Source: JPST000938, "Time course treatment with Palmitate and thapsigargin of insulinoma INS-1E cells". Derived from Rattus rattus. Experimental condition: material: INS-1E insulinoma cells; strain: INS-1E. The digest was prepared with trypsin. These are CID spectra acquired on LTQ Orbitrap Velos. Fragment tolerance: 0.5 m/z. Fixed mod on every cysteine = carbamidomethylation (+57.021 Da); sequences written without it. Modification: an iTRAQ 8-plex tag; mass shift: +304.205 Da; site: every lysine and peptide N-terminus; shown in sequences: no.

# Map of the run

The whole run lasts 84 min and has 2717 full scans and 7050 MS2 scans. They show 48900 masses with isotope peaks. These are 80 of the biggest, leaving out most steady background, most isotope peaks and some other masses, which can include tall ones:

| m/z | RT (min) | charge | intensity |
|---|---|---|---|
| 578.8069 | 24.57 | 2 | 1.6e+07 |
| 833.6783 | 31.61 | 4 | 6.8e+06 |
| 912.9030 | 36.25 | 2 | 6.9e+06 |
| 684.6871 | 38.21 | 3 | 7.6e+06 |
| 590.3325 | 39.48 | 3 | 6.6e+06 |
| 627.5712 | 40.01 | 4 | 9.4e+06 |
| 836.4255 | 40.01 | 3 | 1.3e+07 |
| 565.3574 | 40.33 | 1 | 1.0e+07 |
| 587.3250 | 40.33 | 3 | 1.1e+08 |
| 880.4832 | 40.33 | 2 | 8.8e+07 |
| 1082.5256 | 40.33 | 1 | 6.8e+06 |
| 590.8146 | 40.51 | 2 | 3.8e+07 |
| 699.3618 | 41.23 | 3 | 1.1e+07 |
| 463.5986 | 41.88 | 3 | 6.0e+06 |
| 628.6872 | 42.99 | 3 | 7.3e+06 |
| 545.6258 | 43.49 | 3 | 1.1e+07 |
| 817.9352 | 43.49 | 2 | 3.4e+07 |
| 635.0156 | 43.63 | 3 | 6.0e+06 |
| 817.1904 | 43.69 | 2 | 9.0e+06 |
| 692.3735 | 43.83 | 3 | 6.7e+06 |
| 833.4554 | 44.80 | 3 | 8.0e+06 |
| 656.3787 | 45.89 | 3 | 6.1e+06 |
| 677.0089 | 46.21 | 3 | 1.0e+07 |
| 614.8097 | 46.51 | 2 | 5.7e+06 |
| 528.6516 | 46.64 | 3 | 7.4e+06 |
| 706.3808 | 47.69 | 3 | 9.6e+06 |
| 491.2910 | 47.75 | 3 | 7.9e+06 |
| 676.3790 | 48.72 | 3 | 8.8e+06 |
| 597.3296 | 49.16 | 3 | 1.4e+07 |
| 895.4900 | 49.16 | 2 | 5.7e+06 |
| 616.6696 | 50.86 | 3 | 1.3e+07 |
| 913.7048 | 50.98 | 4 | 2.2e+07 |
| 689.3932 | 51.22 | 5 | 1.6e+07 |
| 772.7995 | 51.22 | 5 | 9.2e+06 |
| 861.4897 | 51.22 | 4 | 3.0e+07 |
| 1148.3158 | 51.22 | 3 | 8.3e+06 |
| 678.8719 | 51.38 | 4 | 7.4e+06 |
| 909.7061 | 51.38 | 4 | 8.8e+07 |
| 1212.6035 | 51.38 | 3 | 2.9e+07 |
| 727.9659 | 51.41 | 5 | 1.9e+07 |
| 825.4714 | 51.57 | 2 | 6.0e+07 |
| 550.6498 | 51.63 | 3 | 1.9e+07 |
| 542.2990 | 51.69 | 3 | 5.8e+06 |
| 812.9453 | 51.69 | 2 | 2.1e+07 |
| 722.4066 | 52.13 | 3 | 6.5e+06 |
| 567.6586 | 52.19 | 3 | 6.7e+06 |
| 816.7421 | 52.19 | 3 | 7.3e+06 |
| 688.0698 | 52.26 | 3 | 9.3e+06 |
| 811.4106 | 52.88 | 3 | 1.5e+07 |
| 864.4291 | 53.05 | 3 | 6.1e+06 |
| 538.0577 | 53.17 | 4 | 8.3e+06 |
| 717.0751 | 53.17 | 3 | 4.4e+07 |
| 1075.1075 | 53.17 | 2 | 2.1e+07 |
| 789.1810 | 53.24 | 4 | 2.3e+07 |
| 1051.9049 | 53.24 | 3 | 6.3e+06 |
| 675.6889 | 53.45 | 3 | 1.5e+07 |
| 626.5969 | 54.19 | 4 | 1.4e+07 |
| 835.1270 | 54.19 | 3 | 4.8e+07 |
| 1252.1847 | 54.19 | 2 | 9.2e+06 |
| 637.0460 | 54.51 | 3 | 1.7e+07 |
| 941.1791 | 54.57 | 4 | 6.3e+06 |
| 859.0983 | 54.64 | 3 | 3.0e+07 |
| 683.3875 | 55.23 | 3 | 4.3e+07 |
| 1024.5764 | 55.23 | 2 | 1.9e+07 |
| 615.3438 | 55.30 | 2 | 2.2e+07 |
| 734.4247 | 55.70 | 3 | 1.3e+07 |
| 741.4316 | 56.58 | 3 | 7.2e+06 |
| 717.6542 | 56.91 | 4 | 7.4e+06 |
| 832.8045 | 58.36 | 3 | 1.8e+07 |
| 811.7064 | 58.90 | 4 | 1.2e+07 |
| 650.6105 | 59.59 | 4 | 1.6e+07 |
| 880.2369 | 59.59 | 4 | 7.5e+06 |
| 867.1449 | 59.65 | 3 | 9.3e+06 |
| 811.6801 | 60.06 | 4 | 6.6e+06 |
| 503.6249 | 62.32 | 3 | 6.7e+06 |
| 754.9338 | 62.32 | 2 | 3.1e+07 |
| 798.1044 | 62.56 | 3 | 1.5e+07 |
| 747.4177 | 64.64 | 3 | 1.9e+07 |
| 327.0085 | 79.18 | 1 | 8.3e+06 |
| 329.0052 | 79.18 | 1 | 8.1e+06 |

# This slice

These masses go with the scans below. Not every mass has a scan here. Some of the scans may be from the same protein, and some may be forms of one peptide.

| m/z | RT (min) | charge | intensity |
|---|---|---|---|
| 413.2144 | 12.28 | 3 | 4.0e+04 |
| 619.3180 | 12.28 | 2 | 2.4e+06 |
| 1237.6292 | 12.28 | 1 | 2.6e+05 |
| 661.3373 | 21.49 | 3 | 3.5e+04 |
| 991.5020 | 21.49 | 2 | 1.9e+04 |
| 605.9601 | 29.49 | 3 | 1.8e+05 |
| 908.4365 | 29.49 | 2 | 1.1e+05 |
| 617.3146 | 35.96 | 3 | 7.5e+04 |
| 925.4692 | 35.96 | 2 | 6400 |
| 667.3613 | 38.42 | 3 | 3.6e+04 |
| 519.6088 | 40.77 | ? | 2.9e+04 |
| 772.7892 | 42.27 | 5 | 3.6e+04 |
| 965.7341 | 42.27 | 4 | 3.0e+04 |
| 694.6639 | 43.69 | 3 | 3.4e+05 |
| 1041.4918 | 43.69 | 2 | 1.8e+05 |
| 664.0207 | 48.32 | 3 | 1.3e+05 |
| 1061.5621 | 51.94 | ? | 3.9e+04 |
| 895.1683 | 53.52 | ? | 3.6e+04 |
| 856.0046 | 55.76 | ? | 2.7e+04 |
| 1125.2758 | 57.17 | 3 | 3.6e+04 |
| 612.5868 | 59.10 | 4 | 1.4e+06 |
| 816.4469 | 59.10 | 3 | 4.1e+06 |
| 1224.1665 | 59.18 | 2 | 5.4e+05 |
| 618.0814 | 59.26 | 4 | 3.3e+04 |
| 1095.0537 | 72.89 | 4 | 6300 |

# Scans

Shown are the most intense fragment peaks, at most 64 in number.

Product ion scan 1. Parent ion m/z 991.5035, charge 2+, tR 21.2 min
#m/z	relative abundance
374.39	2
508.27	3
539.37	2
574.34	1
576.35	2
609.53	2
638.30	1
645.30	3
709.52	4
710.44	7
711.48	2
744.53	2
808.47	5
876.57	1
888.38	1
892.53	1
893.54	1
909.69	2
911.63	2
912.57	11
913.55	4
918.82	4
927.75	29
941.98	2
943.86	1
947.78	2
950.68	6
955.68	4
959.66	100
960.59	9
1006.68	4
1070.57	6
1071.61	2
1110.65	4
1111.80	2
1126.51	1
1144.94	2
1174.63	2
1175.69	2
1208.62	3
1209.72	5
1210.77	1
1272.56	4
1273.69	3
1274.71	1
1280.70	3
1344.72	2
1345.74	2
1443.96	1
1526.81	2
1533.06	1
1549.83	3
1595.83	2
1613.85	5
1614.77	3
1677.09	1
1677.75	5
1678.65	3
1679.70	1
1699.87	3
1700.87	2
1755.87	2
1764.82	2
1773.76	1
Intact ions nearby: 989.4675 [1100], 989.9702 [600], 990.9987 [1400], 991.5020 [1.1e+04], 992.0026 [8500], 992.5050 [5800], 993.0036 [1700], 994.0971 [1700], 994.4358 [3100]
ID: SM[Oxidation]VAVM[Oxidation]DSDTTGK
Match probability: 0.90
From: Calpain small subunit 1 (Capns1, Q64537, Rattus norvegicus)
Ion assignments: 508.27 y2+, 539.37 b2+, 609.53 y3+, 709.52 b4+, 710.44 y4+, 711.48 y4+ 13C, 912.57 y6+, 913.55 y6+ 13C, 955.68 b6+, 1070.57 b7+, 1071.61 b7+ 13C, 1174.63 y8+, 1175.69 y8+ 13C, 1272.56 b9+, 1344.72 y10+, 1345.74 y10+ 13C

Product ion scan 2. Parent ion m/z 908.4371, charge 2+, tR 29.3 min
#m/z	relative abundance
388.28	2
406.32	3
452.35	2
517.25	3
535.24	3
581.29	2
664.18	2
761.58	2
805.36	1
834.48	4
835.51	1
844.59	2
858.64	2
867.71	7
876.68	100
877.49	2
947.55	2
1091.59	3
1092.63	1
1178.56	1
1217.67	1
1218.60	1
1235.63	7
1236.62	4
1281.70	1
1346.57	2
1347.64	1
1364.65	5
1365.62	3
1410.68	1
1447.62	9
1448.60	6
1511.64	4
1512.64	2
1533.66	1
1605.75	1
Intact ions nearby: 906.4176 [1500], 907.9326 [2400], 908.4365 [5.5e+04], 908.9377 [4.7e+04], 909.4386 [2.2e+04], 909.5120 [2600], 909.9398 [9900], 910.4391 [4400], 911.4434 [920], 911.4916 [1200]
ID: M[Oxidation]EGSGSLGLEESGSR
Match probability: 0.99
From: Nuclear inhibitor of protein phosphatase 1 (Ppp1r8, A0A0G2JWS4, Rattus norvegicus)
Ion assignments: 388.28 y4-H2O+, 406.32 y4+, 517.25 y5-H2O+, 535.24 y5+, 581.29 b2+, 834.48 y8+, 835.51 y8+ 13C, 1091.59 y11+, 1092.63 y11+ 13C, 1235.63 y13+, 1236.62 y13+ 13C, 1281.70 b10+, 1346.57 y14-H2O+, 1364.65 y14+, 1365.62 y14+ 13C, 1410.68 b11+

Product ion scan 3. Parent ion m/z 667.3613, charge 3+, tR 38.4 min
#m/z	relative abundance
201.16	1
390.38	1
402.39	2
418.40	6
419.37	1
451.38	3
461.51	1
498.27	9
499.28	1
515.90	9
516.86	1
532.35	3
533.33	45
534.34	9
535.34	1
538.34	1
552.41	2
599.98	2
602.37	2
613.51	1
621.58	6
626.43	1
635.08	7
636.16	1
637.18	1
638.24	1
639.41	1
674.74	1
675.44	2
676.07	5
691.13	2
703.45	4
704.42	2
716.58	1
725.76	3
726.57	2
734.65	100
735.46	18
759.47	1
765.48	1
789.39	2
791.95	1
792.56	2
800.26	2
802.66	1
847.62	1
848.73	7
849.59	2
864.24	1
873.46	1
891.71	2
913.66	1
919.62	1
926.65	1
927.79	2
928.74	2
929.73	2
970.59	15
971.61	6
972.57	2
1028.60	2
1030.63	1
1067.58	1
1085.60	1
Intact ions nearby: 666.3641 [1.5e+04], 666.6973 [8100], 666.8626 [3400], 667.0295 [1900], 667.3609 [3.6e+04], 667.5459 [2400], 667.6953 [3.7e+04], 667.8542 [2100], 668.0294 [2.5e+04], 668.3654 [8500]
ID: LDPERDPAVTAEQVR
Match probability: 0.99
From: Mitogen-activated protein kinase kinase kinase 10 (Map3k10, D3ZG83, Rattus norvegicus)
Ion assignments: 418.40 b1+, 419.37 b1+ 13C, 515.90 b6++, 533.33 b2+, 534.34 b2+ 13C, 602.37 y5+, 621.58 y11++, 703.45 y6+, 704.42 y6+ 13C, 734.65 y13++, 970.59 y9+, 971.61 y9+ 13C

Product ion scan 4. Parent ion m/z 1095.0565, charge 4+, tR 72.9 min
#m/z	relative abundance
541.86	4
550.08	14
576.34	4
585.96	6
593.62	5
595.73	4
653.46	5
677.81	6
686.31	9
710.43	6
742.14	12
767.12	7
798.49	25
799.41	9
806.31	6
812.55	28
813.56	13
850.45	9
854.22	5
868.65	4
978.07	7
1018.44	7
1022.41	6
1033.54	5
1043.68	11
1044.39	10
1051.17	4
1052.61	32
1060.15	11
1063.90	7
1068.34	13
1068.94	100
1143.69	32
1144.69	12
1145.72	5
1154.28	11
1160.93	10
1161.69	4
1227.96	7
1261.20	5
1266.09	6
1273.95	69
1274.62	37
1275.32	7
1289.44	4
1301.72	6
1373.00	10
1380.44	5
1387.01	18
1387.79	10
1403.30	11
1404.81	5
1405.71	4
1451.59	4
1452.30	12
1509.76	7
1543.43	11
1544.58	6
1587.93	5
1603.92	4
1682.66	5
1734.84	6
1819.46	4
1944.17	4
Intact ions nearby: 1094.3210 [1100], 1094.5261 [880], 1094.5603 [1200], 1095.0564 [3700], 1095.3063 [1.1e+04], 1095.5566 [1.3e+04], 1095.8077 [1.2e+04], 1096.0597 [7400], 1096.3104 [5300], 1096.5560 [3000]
ID: unassigned

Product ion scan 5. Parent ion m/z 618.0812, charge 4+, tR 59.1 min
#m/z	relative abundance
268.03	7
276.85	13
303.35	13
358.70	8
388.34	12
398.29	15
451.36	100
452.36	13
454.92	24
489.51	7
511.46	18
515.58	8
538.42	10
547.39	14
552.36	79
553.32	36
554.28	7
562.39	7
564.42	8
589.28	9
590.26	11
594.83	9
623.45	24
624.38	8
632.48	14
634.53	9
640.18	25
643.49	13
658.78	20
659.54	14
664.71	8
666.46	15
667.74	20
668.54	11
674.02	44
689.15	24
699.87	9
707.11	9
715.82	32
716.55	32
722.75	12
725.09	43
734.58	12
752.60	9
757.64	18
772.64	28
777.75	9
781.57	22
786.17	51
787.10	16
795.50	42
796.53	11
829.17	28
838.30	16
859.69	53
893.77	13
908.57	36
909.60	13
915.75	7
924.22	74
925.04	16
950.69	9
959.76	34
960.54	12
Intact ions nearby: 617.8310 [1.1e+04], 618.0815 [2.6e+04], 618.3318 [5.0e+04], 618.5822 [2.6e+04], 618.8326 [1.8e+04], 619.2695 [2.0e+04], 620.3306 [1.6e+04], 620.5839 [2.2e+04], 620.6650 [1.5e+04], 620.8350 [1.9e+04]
ID: TM[Oxidation]LELLNQLDGFEATK with a sodium ion in place of a proton (+21.982 Da) (unlocalised)
Match probability: 0.90
From: 26S proteasome regulatory subunit 8 (Psmc5, P62198, Rattus norvegicus)
Ion assignments: 276.85 y2++, 451.36 y1+, 452.36 y1+ 13C, 547.39 y7++, 552.36 y2+, 623.45 y3+, 624.38 y3+ 13C, 632.48 b8++, 666.46 b3+, 689.15 b9++, 725.09 y10++, 752.60 y4+, 757.64 b10++, 781.57 y11++, 786.17 b11++, 795.50 b4+, 796.53 b4+ 13C, 838.30 y12++, 859.69 b12++, 908.57 b5+, 909.60 b5+ 13C, 924.22 b13++, 959.76 b14++

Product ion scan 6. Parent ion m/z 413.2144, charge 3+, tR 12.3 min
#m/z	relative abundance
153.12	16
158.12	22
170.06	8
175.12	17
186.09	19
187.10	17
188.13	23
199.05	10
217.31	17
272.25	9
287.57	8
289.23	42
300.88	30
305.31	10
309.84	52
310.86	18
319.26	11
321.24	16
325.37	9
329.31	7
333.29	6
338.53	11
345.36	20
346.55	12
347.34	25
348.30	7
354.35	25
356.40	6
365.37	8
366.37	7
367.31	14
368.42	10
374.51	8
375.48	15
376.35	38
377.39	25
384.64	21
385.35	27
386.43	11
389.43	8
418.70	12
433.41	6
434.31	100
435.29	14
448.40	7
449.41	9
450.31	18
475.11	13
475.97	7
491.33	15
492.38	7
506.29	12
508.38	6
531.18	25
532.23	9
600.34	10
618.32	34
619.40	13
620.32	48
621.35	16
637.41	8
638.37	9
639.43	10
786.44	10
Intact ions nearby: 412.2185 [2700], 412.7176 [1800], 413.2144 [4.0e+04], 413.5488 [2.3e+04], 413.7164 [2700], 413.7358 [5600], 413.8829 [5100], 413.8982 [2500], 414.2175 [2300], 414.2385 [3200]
ID: EGESEINR
Match probability: 0.99
From: Cytoskeleton-associated protein 4 (Ckap4, D3ZH41, Rattus norvegicus)
Ion assignments: 158.12 y1-NH3+, 175.12 y1+, 289.23 y2+, 300.88 y5-H2O++, 309.84 y5++, 345.36 b4-H2O++, 354.35 b4++, 365.37 y6-H2O++, 374.51 y6++, 418.70 b5++, 434.31 b1+, 435.29 b1+ 13C, 491.33 b2+, 492.38 b2+ 13C, 618.32 y5+, 619.40 y5+ 13C, 620.32 b3+, 621.35 b3+ 13C

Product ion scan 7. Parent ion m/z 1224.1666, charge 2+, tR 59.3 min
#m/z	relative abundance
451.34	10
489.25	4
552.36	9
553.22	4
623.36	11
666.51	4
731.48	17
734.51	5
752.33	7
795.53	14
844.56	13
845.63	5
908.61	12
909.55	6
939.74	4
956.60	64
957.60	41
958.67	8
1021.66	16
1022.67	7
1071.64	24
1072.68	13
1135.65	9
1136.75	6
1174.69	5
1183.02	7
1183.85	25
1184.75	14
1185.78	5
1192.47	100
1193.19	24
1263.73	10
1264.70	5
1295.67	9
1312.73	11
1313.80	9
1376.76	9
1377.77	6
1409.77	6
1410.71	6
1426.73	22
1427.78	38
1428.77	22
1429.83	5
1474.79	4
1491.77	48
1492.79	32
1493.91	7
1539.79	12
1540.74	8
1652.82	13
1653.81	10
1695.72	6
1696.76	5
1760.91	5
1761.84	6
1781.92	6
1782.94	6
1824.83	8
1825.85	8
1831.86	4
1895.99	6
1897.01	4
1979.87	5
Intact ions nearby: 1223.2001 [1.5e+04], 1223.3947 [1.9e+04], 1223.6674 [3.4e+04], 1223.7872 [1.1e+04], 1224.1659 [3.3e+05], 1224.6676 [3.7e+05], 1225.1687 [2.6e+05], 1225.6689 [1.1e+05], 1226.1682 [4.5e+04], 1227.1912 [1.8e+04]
Against scan 5, the neutral mass is about 21.98 Da lighter. The peaks in common include scan 5's b3+, b4+, b5+, y1+, y2+, y3+ and y4+.
ID: TM[Oxidation]LELLNQLDGFEATK
Match probability: 0.99
From: 26S proteasome regulatory subunit 8 (Psmc5, P62198, Rattus norvegicus)
Ion assignments: 451.34 y1+, 552.36 y2+, 623.36 y3+, 666.51 b3+, 734.51 y4-H2O+, 752.33 y4+, 795.53 b4+, 908.61 b5+, 909.55 b5+ 13C, 956.60 y6+, 957.60 y6+ 13C, 1021.66 b6+, 1022.67 b6+ 13C, 1071.64 y7+, 1072.68 y7+ 13C, 1135.65 b7+, 1136.75 b7+ 13C, 1263.73 b8+, 1264.70 b8+ 13C, 1295.67 y9-NH3+, 1312.73 y9+, 1313.80 y9+ 13C, 1376.76 b9+, 1377.77 b9+ 13C, 1409.77 y10-NH3+, 1410.71 y10-NH3+ 13C, 1426.73 y10+, 1474.79 b10-NH3+, 1491.77 b10+, 1492.79 b10+ 13C, 1539.79 y11+, 1540.74 y11+ 13C, 1652.82 y12+, 1653.81 y12+ 13C, 1781.92 y13+, 1782.94 y13+ 13C, 1824.83 b13+, 1825.85 b13+ 13C, 1895.99 b14+, 1897.01 b14+ 13C

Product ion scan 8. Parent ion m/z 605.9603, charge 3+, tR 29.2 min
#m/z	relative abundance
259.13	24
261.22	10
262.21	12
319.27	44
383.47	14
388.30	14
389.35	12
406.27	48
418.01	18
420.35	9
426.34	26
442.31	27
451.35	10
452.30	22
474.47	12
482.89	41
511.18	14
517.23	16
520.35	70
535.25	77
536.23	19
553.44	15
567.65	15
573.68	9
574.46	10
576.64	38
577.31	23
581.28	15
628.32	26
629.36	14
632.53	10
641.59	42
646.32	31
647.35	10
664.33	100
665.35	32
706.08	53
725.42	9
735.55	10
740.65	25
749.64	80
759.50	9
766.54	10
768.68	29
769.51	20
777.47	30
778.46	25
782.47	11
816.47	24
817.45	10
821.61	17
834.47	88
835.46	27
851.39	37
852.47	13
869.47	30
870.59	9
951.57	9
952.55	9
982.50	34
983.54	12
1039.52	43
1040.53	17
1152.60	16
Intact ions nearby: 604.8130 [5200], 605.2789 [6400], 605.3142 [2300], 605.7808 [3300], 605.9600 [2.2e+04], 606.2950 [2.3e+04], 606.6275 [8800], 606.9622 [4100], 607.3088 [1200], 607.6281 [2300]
Same neutral mass as scan 2, at another charge and at about the same time. Shared peaks include that scan's b2+, y4+, y5+ and y8+.
ID: M[Oxidation]EGSGSLGLEESGSR
Match probability: 0.99
From: Nuclear inhibitor of protein phosphatase 1 (Ppp1r8, A0A0G2JWS4, Rattus norvegicus)
Ion assignments: 262.21 y2+, 319.27 y3+, 388.30 y4-H2O+, 406.27 y4+, 418.01 y8++, 452.30 b1+, 474.47 y9++, 482.89 b7-H2O++, 520.35 b8++, 535.25 y5+, 536.23 y5+ 13C, 553.44 a2+, 576.64 b9++, 581.28 b2+, 632.53 b10-H2O++, 641.59 b10++, 664.33 y6+, 665.35 y6+ 13C, 706.08 b11++, 725.42 b4+, 740.65 b12-H2O++, 749.64 b12++, 777.47 y7+, 782.47 b5+, 816.47 y8-H2O+, 817.45 y8-H2O+ 13C, 821.61 b14++, 834.47 y8+, 835.46 y8+ 13C, 869.47 b6+, 870.59 b6+ 13C, 982.50 b7+, 983.54 b7+ 13C, 1039.52 b8+, 1040.53 b8+ 13C, 1152.60 b9+

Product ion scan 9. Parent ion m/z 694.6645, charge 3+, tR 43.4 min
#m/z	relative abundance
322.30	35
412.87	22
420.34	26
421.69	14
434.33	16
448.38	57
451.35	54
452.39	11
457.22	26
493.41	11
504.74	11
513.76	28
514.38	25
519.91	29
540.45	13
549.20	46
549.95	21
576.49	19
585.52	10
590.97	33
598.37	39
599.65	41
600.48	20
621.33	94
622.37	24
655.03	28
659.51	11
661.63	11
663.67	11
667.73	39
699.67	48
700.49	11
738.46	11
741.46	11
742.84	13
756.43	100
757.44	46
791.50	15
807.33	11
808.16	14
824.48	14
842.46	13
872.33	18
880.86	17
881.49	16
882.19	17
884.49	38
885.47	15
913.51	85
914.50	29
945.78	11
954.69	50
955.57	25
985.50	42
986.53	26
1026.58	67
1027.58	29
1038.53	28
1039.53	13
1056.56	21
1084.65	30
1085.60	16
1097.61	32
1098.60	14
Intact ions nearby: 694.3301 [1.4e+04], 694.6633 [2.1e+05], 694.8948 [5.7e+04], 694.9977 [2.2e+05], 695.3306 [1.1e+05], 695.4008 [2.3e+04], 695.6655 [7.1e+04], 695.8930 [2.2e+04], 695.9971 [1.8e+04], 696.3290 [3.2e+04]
ID: DSSM[Oxidation]TAIATQASM[Oxidation]EFR
Match probability: 0.99
From: Ral GTPase activating protein non-catalytic subunit beta (Ralgapb, A0A0G2K0K8, Rattus norvegicus)
Ion assignments: 322.30 y2+, 420.34 b1+, 434.33 y3-NH3+, 451.35 y3+, 452.39 y3+ 13C, 493.41 y8++, 540.45 b8-H2O++, 549.20 b8++, 585.52 y10++, 590.97 b9-H2O++, 598.37 y4+, 599.65 b9++, 655.03 b10-H2O++, 699.67 b11++, 741.46 b4+, 756.43 y6+, 757.44 y6+ 13C, 824.48 b5-H2O+, 842.46 b5+, 884.49 y7+, 885.47 y7+ 13C, 913.51 b6+, 914.50 b6+ 13C, 954.69 b15++, 985.50 y8+, 986.53 y8+ 13C, 1026.58 b7+, 1027.58 b7+ 13C, 1056.56 y9+, 1097.61 b8+, 1098.60 b8+ 13C

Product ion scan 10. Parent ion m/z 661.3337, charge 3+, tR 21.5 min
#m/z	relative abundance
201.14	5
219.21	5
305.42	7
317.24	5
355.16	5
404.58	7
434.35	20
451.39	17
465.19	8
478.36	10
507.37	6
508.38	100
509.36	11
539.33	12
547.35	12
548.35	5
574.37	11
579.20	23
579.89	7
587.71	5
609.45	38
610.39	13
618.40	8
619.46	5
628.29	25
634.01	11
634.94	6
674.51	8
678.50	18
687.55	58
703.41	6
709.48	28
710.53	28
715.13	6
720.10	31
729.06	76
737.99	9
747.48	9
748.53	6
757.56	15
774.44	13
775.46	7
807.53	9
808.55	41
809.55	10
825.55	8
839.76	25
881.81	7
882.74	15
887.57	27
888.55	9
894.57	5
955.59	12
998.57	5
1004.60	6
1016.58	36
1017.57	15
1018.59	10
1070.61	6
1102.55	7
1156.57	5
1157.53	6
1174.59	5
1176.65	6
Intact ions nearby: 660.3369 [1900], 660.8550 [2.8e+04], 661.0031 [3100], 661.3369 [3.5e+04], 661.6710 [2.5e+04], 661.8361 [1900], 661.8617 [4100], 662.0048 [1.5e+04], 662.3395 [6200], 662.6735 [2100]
The same neutral mass as scan 1, at another charge and at about the same time. Recurring here: that scan's b2+, b4+, b6+, b7+, y2+, y3+, y4+ and y8+.
ID: SM[Oxidation]VAVM[Oxidation]DSDTTGK
Match probability: 0.90
From: Calpain small subunit 1 (Capns1, Q64537, Rattus norvegicus)
Ion assignments: 305.42 y3++, 434.35 y1-NH3+, 451.39 y1+, 478.36 b6++, 508.38 y2+, 509.36 y2+ 13C, 539.33 b2+, 609.45 y3+, 678.50 b10-H2O++, 687.55 b10++, 709.48 b4+, 710.53 y4+, 729.06 b11-H2O++, 737.99 b11++, 757.56 b12-H2O++, 807.53 y5-H2O+, 808.55 b5+, 809.55 b5+ 13C, 825.55 y5+, 894.57 y6-H2O+, 955.59 b6+, 1070.61 b7+, 1156.57 y8-H2O+, 1157.53 b8+, 1174.59 y8+

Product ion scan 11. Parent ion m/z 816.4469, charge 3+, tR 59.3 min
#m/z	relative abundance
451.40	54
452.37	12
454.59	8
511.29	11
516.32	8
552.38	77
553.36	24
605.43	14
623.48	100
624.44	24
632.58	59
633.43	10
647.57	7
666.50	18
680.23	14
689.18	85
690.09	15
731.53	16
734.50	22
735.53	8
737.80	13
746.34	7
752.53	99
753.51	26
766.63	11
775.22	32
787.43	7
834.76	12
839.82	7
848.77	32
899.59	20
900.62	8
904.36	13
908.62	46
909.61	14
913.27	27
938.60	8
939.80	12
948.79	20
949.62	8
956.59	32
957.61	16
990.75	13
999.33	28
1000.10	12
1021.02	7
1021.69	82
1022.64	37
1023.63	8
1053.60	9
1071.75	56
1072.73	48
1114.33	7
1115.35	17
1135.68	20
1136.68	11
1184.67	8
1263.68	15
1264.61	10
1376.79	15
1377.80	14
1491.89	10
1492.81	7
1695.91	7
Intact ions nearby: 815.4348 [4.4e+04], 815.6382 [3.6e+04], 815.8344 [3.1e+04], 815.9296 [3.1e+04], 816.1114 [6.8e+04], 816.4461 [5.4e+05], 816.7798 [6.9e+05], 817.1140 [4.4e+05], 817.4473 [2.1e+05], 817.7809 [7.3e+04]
Same neutral mass as scan 7, in a different charge state and at about the same time. Recurring here: that scan's b9+, b10+, y1+, y2+, y3+, y4+, y6+ and y7+.
ID: TM[Oxidation]LELLNQLDGFEATK
Match probability: 0.99
From: 26S proteasome regulatory subunit 8 (Psmc5, P62198, Rattus norvegicus)
Ion assignments: 451.40 y1+, 452.37 y1+ 13C, 552.38 y2+, 605.43 y3-H2O+, 623.48 y3+, 624.44 y3+ 13C, 632.58 b8++, 666.50 b3+, 680.23 b9-H2O++, 689.18 b9++, 734.50 y4-H2O+, 746.34 b10++, 752.53 y4+, 753.51 y4+ 13C, 775.22 b11++, 848.77 b12++, 899.59 y5+, 900.62 y5+ 13C, 908.62 b5+, 909.61 b5+ 13C, 913.27 b13++, 938.60 y6-H2O+, 939.80 b14-H2O++ or y14-NH3++, 948.79 b14++, 956.59 y6+, 957.61 y6+ 13C, 999.33 b15++, 1021.69 b6+ or y15++, 1053.60 y7-H2O+, 1071.75 y7+, 1072.73 y7+ 13C, 1135.68 b7+, 1136.68 b7+ 13C, 1184.67 y8+, 1263.68 b8+, 1264.61 b8+ 13C, 1376.79 b9+, 1377.80 b9+ 13C, 1491.89 b10+, 1492.81 b10+ 13C, 1695.91 b12+

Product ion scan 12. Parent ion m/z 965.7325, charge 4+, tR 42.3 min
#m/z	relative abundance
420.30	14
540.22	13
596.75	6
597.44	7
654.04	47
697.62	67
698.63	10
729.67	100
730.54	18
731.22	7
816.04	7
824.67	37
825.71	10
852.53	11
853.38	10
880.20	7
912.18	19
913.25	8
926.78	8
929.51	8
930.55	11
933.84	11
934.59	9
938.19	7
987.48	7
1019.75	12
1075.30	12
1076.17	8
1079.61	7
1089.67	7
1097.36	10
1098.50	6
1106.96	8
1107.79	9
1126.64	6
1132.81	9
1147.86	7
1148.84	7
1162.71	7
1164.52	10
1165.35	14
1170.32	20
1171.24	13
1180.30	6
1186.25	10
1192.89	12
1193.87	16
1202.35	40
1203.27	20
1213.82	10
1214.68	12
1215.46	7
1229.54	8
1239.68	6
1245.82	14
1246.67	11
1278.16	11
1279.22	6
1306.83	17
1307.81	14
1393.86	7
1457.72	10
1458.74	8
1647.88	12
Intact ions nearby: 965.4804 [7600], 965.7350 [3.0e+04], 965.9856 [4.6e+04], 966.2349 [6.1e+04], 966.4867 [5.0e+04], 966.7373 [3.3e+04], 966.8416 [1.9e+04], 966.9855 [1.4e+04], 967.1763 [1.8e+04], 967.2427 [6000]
ID: DKLNINPEDGM[Oxidation]ADYSDPSYVKQM[Oxidation]ER
Match probability: 0.99
From: Cell division cycle 5-like protein (Cdc5l, O08837, Rattus norvegicus)
Ion assignments: 420.30 b1+, 654.04 b6++, 729.67 y9++, 824.67 a2+ or b9++, 852.53 b2+, 912.18 y12++, 926.78 b11++, 1019.75 b13++, 1079.61 b4+, 1106.96 y16++, 1147.86 y24+++, 1164.52 y17++, 1202.35 b16++, 1229.54 y18++ or b24+++, 1306.83 b6+, 1307.81 b6+ 13C, 1457.72 y9+, 1458.74 y9+ 13C, 1647.88 b9+

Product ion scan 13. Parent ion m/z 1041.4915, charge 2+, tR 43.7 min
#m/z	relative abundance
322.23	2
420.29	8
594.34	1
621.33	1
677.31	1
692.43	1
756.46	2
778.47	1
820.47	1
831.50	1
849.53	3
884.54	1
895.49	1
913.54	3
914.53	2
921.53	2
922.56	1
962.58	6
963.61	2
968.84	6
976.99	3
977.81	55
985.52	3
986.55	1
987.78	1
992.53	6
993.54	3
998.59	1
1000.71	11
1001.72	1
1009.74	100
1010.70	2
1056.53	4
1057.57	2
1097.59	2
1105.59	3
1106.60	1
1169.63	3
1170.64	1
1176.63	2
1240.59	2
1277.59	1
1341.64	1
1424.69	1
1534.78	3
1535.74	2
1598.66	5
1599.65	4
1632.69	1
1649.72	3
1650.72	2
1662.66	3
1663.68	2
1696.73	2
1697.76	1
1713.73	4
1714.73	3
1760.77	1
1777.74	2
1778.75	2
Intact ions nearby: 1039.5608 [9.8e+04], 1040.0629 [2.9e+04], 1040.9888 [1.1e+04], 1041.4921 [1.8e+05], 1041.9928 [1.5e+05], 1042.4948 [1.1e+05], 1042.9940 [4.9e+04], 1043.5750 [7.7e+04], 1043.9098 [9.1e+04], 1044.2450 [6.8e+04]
The same neutral mass as scan 9, in a different charge state and at about the same time. Recurring here: scan 9's b1+, b6+, b8+, y2+, y8+ and y9+.
ID: DSSM[Oxidation]TAIATQASM[Oxidation]EFR
Match probability: 0.90
From: Ral GTPase activating protein non-catalytic subunit beta (Ralgapb, A0A0G2K0K8, Rattus norvegicus)
Ion assignments: 322.23 y2+, 420.29 b1+, 895.49 b6-H2O+, 913.54 b6+, 914.53 b6+ 13C, 985.52 y8+, 986.55 y8+ 13C, 1056.53 y9+, 1057.57 y9+ 13C, 1097.59 b8+, 1169.63 y10+, 1240.59 y11+, 1662.66 y15+, 1663.68 y15+ 13C

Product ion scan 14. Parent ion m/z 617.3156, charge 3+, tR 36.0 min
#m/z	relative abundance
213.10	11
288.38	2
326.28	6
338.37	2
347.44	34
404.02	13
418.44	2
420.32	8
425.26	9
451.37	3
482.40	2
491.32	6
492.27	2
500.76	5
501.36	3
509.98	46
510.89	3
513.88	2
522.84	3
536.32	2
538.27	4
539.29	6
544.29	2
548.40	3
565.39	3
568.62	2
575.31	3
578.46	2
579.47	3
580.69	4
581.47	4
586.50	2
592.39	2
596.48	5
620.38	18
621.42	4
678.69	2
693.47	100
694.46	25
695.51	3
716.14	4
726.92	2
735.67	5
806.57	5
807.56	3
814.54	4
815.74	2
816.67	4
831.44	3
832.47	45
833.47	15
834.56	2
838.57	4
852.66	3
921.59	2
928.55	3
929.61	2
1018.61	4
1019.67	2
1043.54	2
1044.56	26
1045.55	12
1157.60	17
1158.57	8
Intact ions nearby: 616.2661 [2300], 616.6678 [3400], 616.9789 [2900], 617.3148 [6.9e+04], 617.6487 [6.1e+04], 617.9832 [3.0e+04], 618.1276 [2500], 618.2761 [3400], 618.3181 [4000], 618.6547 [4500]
ID: DAEPDPDLPGGGLHR
Match probability: 0.99
From: Zinc finger protein 593 (Zfp593, F7FMG9, Rattus norvegicus)
Ion assignments: 213.10 y3++, 347.44 y7++, 404.02 y8++, 420.32 b1+, 425.26 y3+, 482.40 y4+, 491.32 b2+, 492.27 b2+ 13C, 509.98 y10++, 522.84 b7++, 539.29 y5+, 592.39 a3+, 596.48 y6+, 620.38 b3+, 621.42 b3+ 13C, 693.47 y7+, 694.46 y7+ 13C, 716.14 y14++, 806.57 y8+, 807.56 y8+ 13C, 814.54 b5-H2O+, 832.47 b5+, 833.47 b5+ 13C, 838.57 b14++, 921.59 y9+, 1018.61 y10+, 1019.67 y10+ 13C, 1044.56 b7+, 1045.55 b7+ 13C, 1157.60 b8+, 1158.57 b8+ 13C

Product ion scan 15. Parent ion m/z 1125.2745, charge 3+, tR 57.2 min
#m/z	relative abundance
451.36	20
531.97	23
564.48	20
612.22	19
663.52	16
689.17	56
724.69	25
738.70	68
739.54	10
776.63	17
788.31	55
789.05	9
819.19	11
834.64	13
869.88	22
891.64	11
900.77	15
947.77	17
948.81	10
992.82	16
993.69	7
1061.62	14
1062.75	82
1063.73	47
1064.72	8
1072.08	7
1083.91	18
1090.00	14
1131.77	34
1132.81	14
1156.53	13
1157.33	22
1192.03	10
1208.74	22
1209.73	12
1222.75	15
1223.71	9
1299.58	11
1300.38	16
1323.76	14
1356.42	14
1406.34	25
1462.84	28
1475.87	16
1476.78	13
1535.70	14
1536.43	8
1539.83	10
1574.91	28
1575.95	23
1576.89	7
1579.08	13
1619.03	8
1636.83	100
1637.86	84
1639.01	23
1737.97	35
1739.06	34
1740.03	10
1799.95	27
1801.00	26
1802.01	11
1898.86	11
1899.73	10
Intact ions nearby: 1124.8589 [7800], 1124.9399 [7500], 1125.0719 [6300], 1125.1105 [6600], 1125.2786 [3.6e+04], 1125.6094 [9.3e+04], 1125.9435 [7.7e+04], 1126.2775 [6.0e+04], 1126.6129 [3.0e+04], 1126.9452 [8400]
ID: RIFLIDCPGVVYPSEDSETDIVLK
Match probability: 0.99
From: Nucleolar GTP-binding protein 2 (Gnl2, F7ENI9, Rattus norvegicus)
Ion assignments: 451.36 y1+, 531.97 b6++, 564.48 y2+, 612.22 b7++, 663.52 y3+, 689.17 b9++, 738.70 b10++, 776.63 y4+, 788.31 b11++, 819.19 y12++, 834.64 b4+, 869.88 b12++, 891.64 y5+, 900.77 y13++, 947.77 b5+, 948.81 b5+ 13C, 1062.75 b6+, 1063.73 b6+ 13C, 1083.91 b16++, 1156.53 y18++, 1192.03 b18++, 1208.74 y8+, 1209.73 y8+ 13C, 1222.75 b7+, 1223.71 b7+ 13C, 1299.58 b20++, 1323.76 y9+, 1356.42 b21++, 1475.87 b10+, 1476.78 b10+ 13C, 1539.83 y11+, 1574.91 b11+, 1575.95 b11+ 13C, 1636.83 y12+, 1637.86 y12+ 13C, 1737.97 b12+, 1739.06 b12+ 13C, 1799.95 y13+, 1801.00 y13+ 13C

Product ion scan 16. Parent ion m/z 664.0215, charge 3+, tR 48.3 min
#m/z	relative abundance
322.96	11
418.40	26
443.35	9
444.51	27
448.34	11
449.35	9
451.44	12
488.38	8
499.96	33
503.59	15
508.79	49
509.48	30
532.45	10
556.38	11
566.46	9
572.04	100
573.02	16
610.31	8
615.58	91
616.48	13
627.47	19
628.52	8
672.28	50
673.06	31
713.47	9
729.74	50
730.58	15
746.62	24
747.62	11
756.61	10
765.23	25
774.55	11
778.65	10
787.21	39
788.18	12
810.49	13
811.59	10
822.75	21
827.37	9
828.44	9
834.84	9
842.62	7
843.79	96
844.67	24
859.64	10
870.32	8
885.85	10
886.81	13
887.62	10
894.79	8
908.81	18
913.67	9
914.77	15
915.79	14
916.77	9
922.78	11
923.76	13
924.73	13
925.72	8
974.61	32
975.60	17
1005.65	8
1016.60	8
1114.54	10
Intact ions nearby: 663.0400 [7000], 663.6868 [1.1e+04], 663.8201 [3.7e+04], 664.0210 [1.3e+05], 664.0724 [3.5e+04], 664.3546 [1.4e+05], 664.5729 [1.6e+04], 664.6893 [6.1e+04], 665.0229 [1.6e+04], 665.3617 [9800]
ID: INDVLDENEALRER
Match probability: 0.99
From: Centrosomal protein 290 (Cep290, A0A0G2K929, Rattus norvegicus)
Ion assignments: 322.96 y5++, 418.40 b1+, 444.51 y7++, 499.96 y8-H2O++, 508.79 y8++, 532.45 b2+, 556.38 y4-NH3+, 566.46 y9++, 627.47 y5-NH3+, 628.52 y5-NH3+ 13C, 672.28 y11++, 729.74 y12++, 746.62 b4+, 747.62 b4+ 13C, 787.21 y13++, 842.62 b5-NH3+, 843.79 b12++, 859.64 b5+, 908.81 b13++, 974.61 b6+, 975.60 b6+ 13C, 1016.60 y8+

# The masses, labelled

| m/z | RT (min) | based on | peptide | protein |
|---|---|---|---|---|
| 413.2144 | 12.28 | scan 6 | EGESEINR | Ckap4 |
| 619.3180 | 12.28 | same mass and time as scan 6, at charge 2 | EGESEINR | Ckap4 |
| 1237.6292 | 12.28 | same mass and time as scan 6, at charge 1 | EGESEINR | Ckap4 |
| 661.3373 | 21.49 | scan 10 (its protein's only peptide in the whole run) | SM[Oxidation]VAVM[Oxidation]DSDTTGK | Capns1 (rests on one peptide) |
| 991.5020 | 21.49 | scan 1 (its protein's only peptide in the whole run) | SM[Oxidation]VAVM[Oxidation]DSDTTGK | Capns1 (rests on one peptide) |
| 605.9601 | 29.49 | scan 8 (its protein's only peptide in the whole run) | M[Oxidation]EGSGSLGLEESGSR | Ppp1r8 (rests on one peptide) |
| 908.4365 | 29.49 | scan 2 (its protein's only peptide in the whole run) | M[Oxidation]EGSGSLGLEESGSR | Ppp1r8 (rests on one peptide) |
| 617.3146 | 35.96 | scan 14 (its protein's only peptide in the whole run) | DAEPDPDLPGGGLHR | Zfp593 (rests on one peptide) |
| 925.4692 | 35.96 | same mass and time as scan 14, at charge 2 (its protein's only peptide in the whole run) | DAEPDPDLPGGGLHR | Zfp593 (rests on one peptide) |
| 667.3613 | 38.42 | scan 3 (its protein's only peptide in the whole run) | LDPERDPAVTAEQVR | Map3k10 (rests on one peptide) |
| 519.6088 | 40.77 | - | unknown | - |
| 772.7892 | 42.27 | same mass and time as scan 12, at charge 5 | DKLNINPEDGM[Oxidation]ADYSDPSYVKQM[Oxidation]ER | Cdc5l |
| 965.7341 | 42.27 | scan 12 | DKLNINPEDGM[Oxidation]ADYSDPSYVKQM[Oxidation]ER | Cdc5l |
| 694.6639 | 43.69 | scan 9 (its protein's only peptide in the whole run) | DSSM[Oxidation]TAIATQASM[Oxidation]EFR | Ralgapb (rests on one peptide) |
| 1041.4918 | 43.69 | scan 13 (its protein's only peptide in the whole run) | DSSM[Oxidation]TAIATQASM[Oxidation]EFR | Ralgapb (rests on one peptide) |
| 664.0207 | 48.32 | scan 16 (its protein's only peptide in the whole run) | INDVLDENEALRER | Cep290 (rests on one peptide) |
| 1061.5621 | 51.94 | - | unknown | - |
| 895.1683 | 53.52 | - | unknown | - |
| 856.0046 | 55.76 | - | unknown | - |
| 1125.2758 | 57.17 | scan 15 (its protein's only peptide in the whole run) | RIFLIDCPGVVYPSEDSETDIVLK | Gnl2 (rests on one peptide) |
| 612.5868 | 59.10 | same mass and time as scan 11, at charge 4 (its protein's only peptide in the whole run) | TM[Oxidation]LELLNQLDGFEATK | Psmc5 (rests on one peptide) |
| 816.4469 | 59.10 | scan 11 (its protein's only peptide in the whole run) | TM[Oxidation]LELLNQLDGFEATK | Psmc5 (rests on one peptide) |
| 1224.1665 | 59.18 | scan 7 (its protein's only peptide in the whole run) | TM[Oxidation]LELLNQLDGFEATK | Psmc5 (rests on one peptide) |
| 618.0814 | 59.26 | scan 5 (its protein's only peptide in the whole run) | TM[Oxidation]LELLNQLDGFEATK + a sodium ion in place of a proton (+21.982 Da) (site open) | Psmc5 (rests on one peptide) |
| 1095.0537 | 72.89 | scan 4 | unknown | - |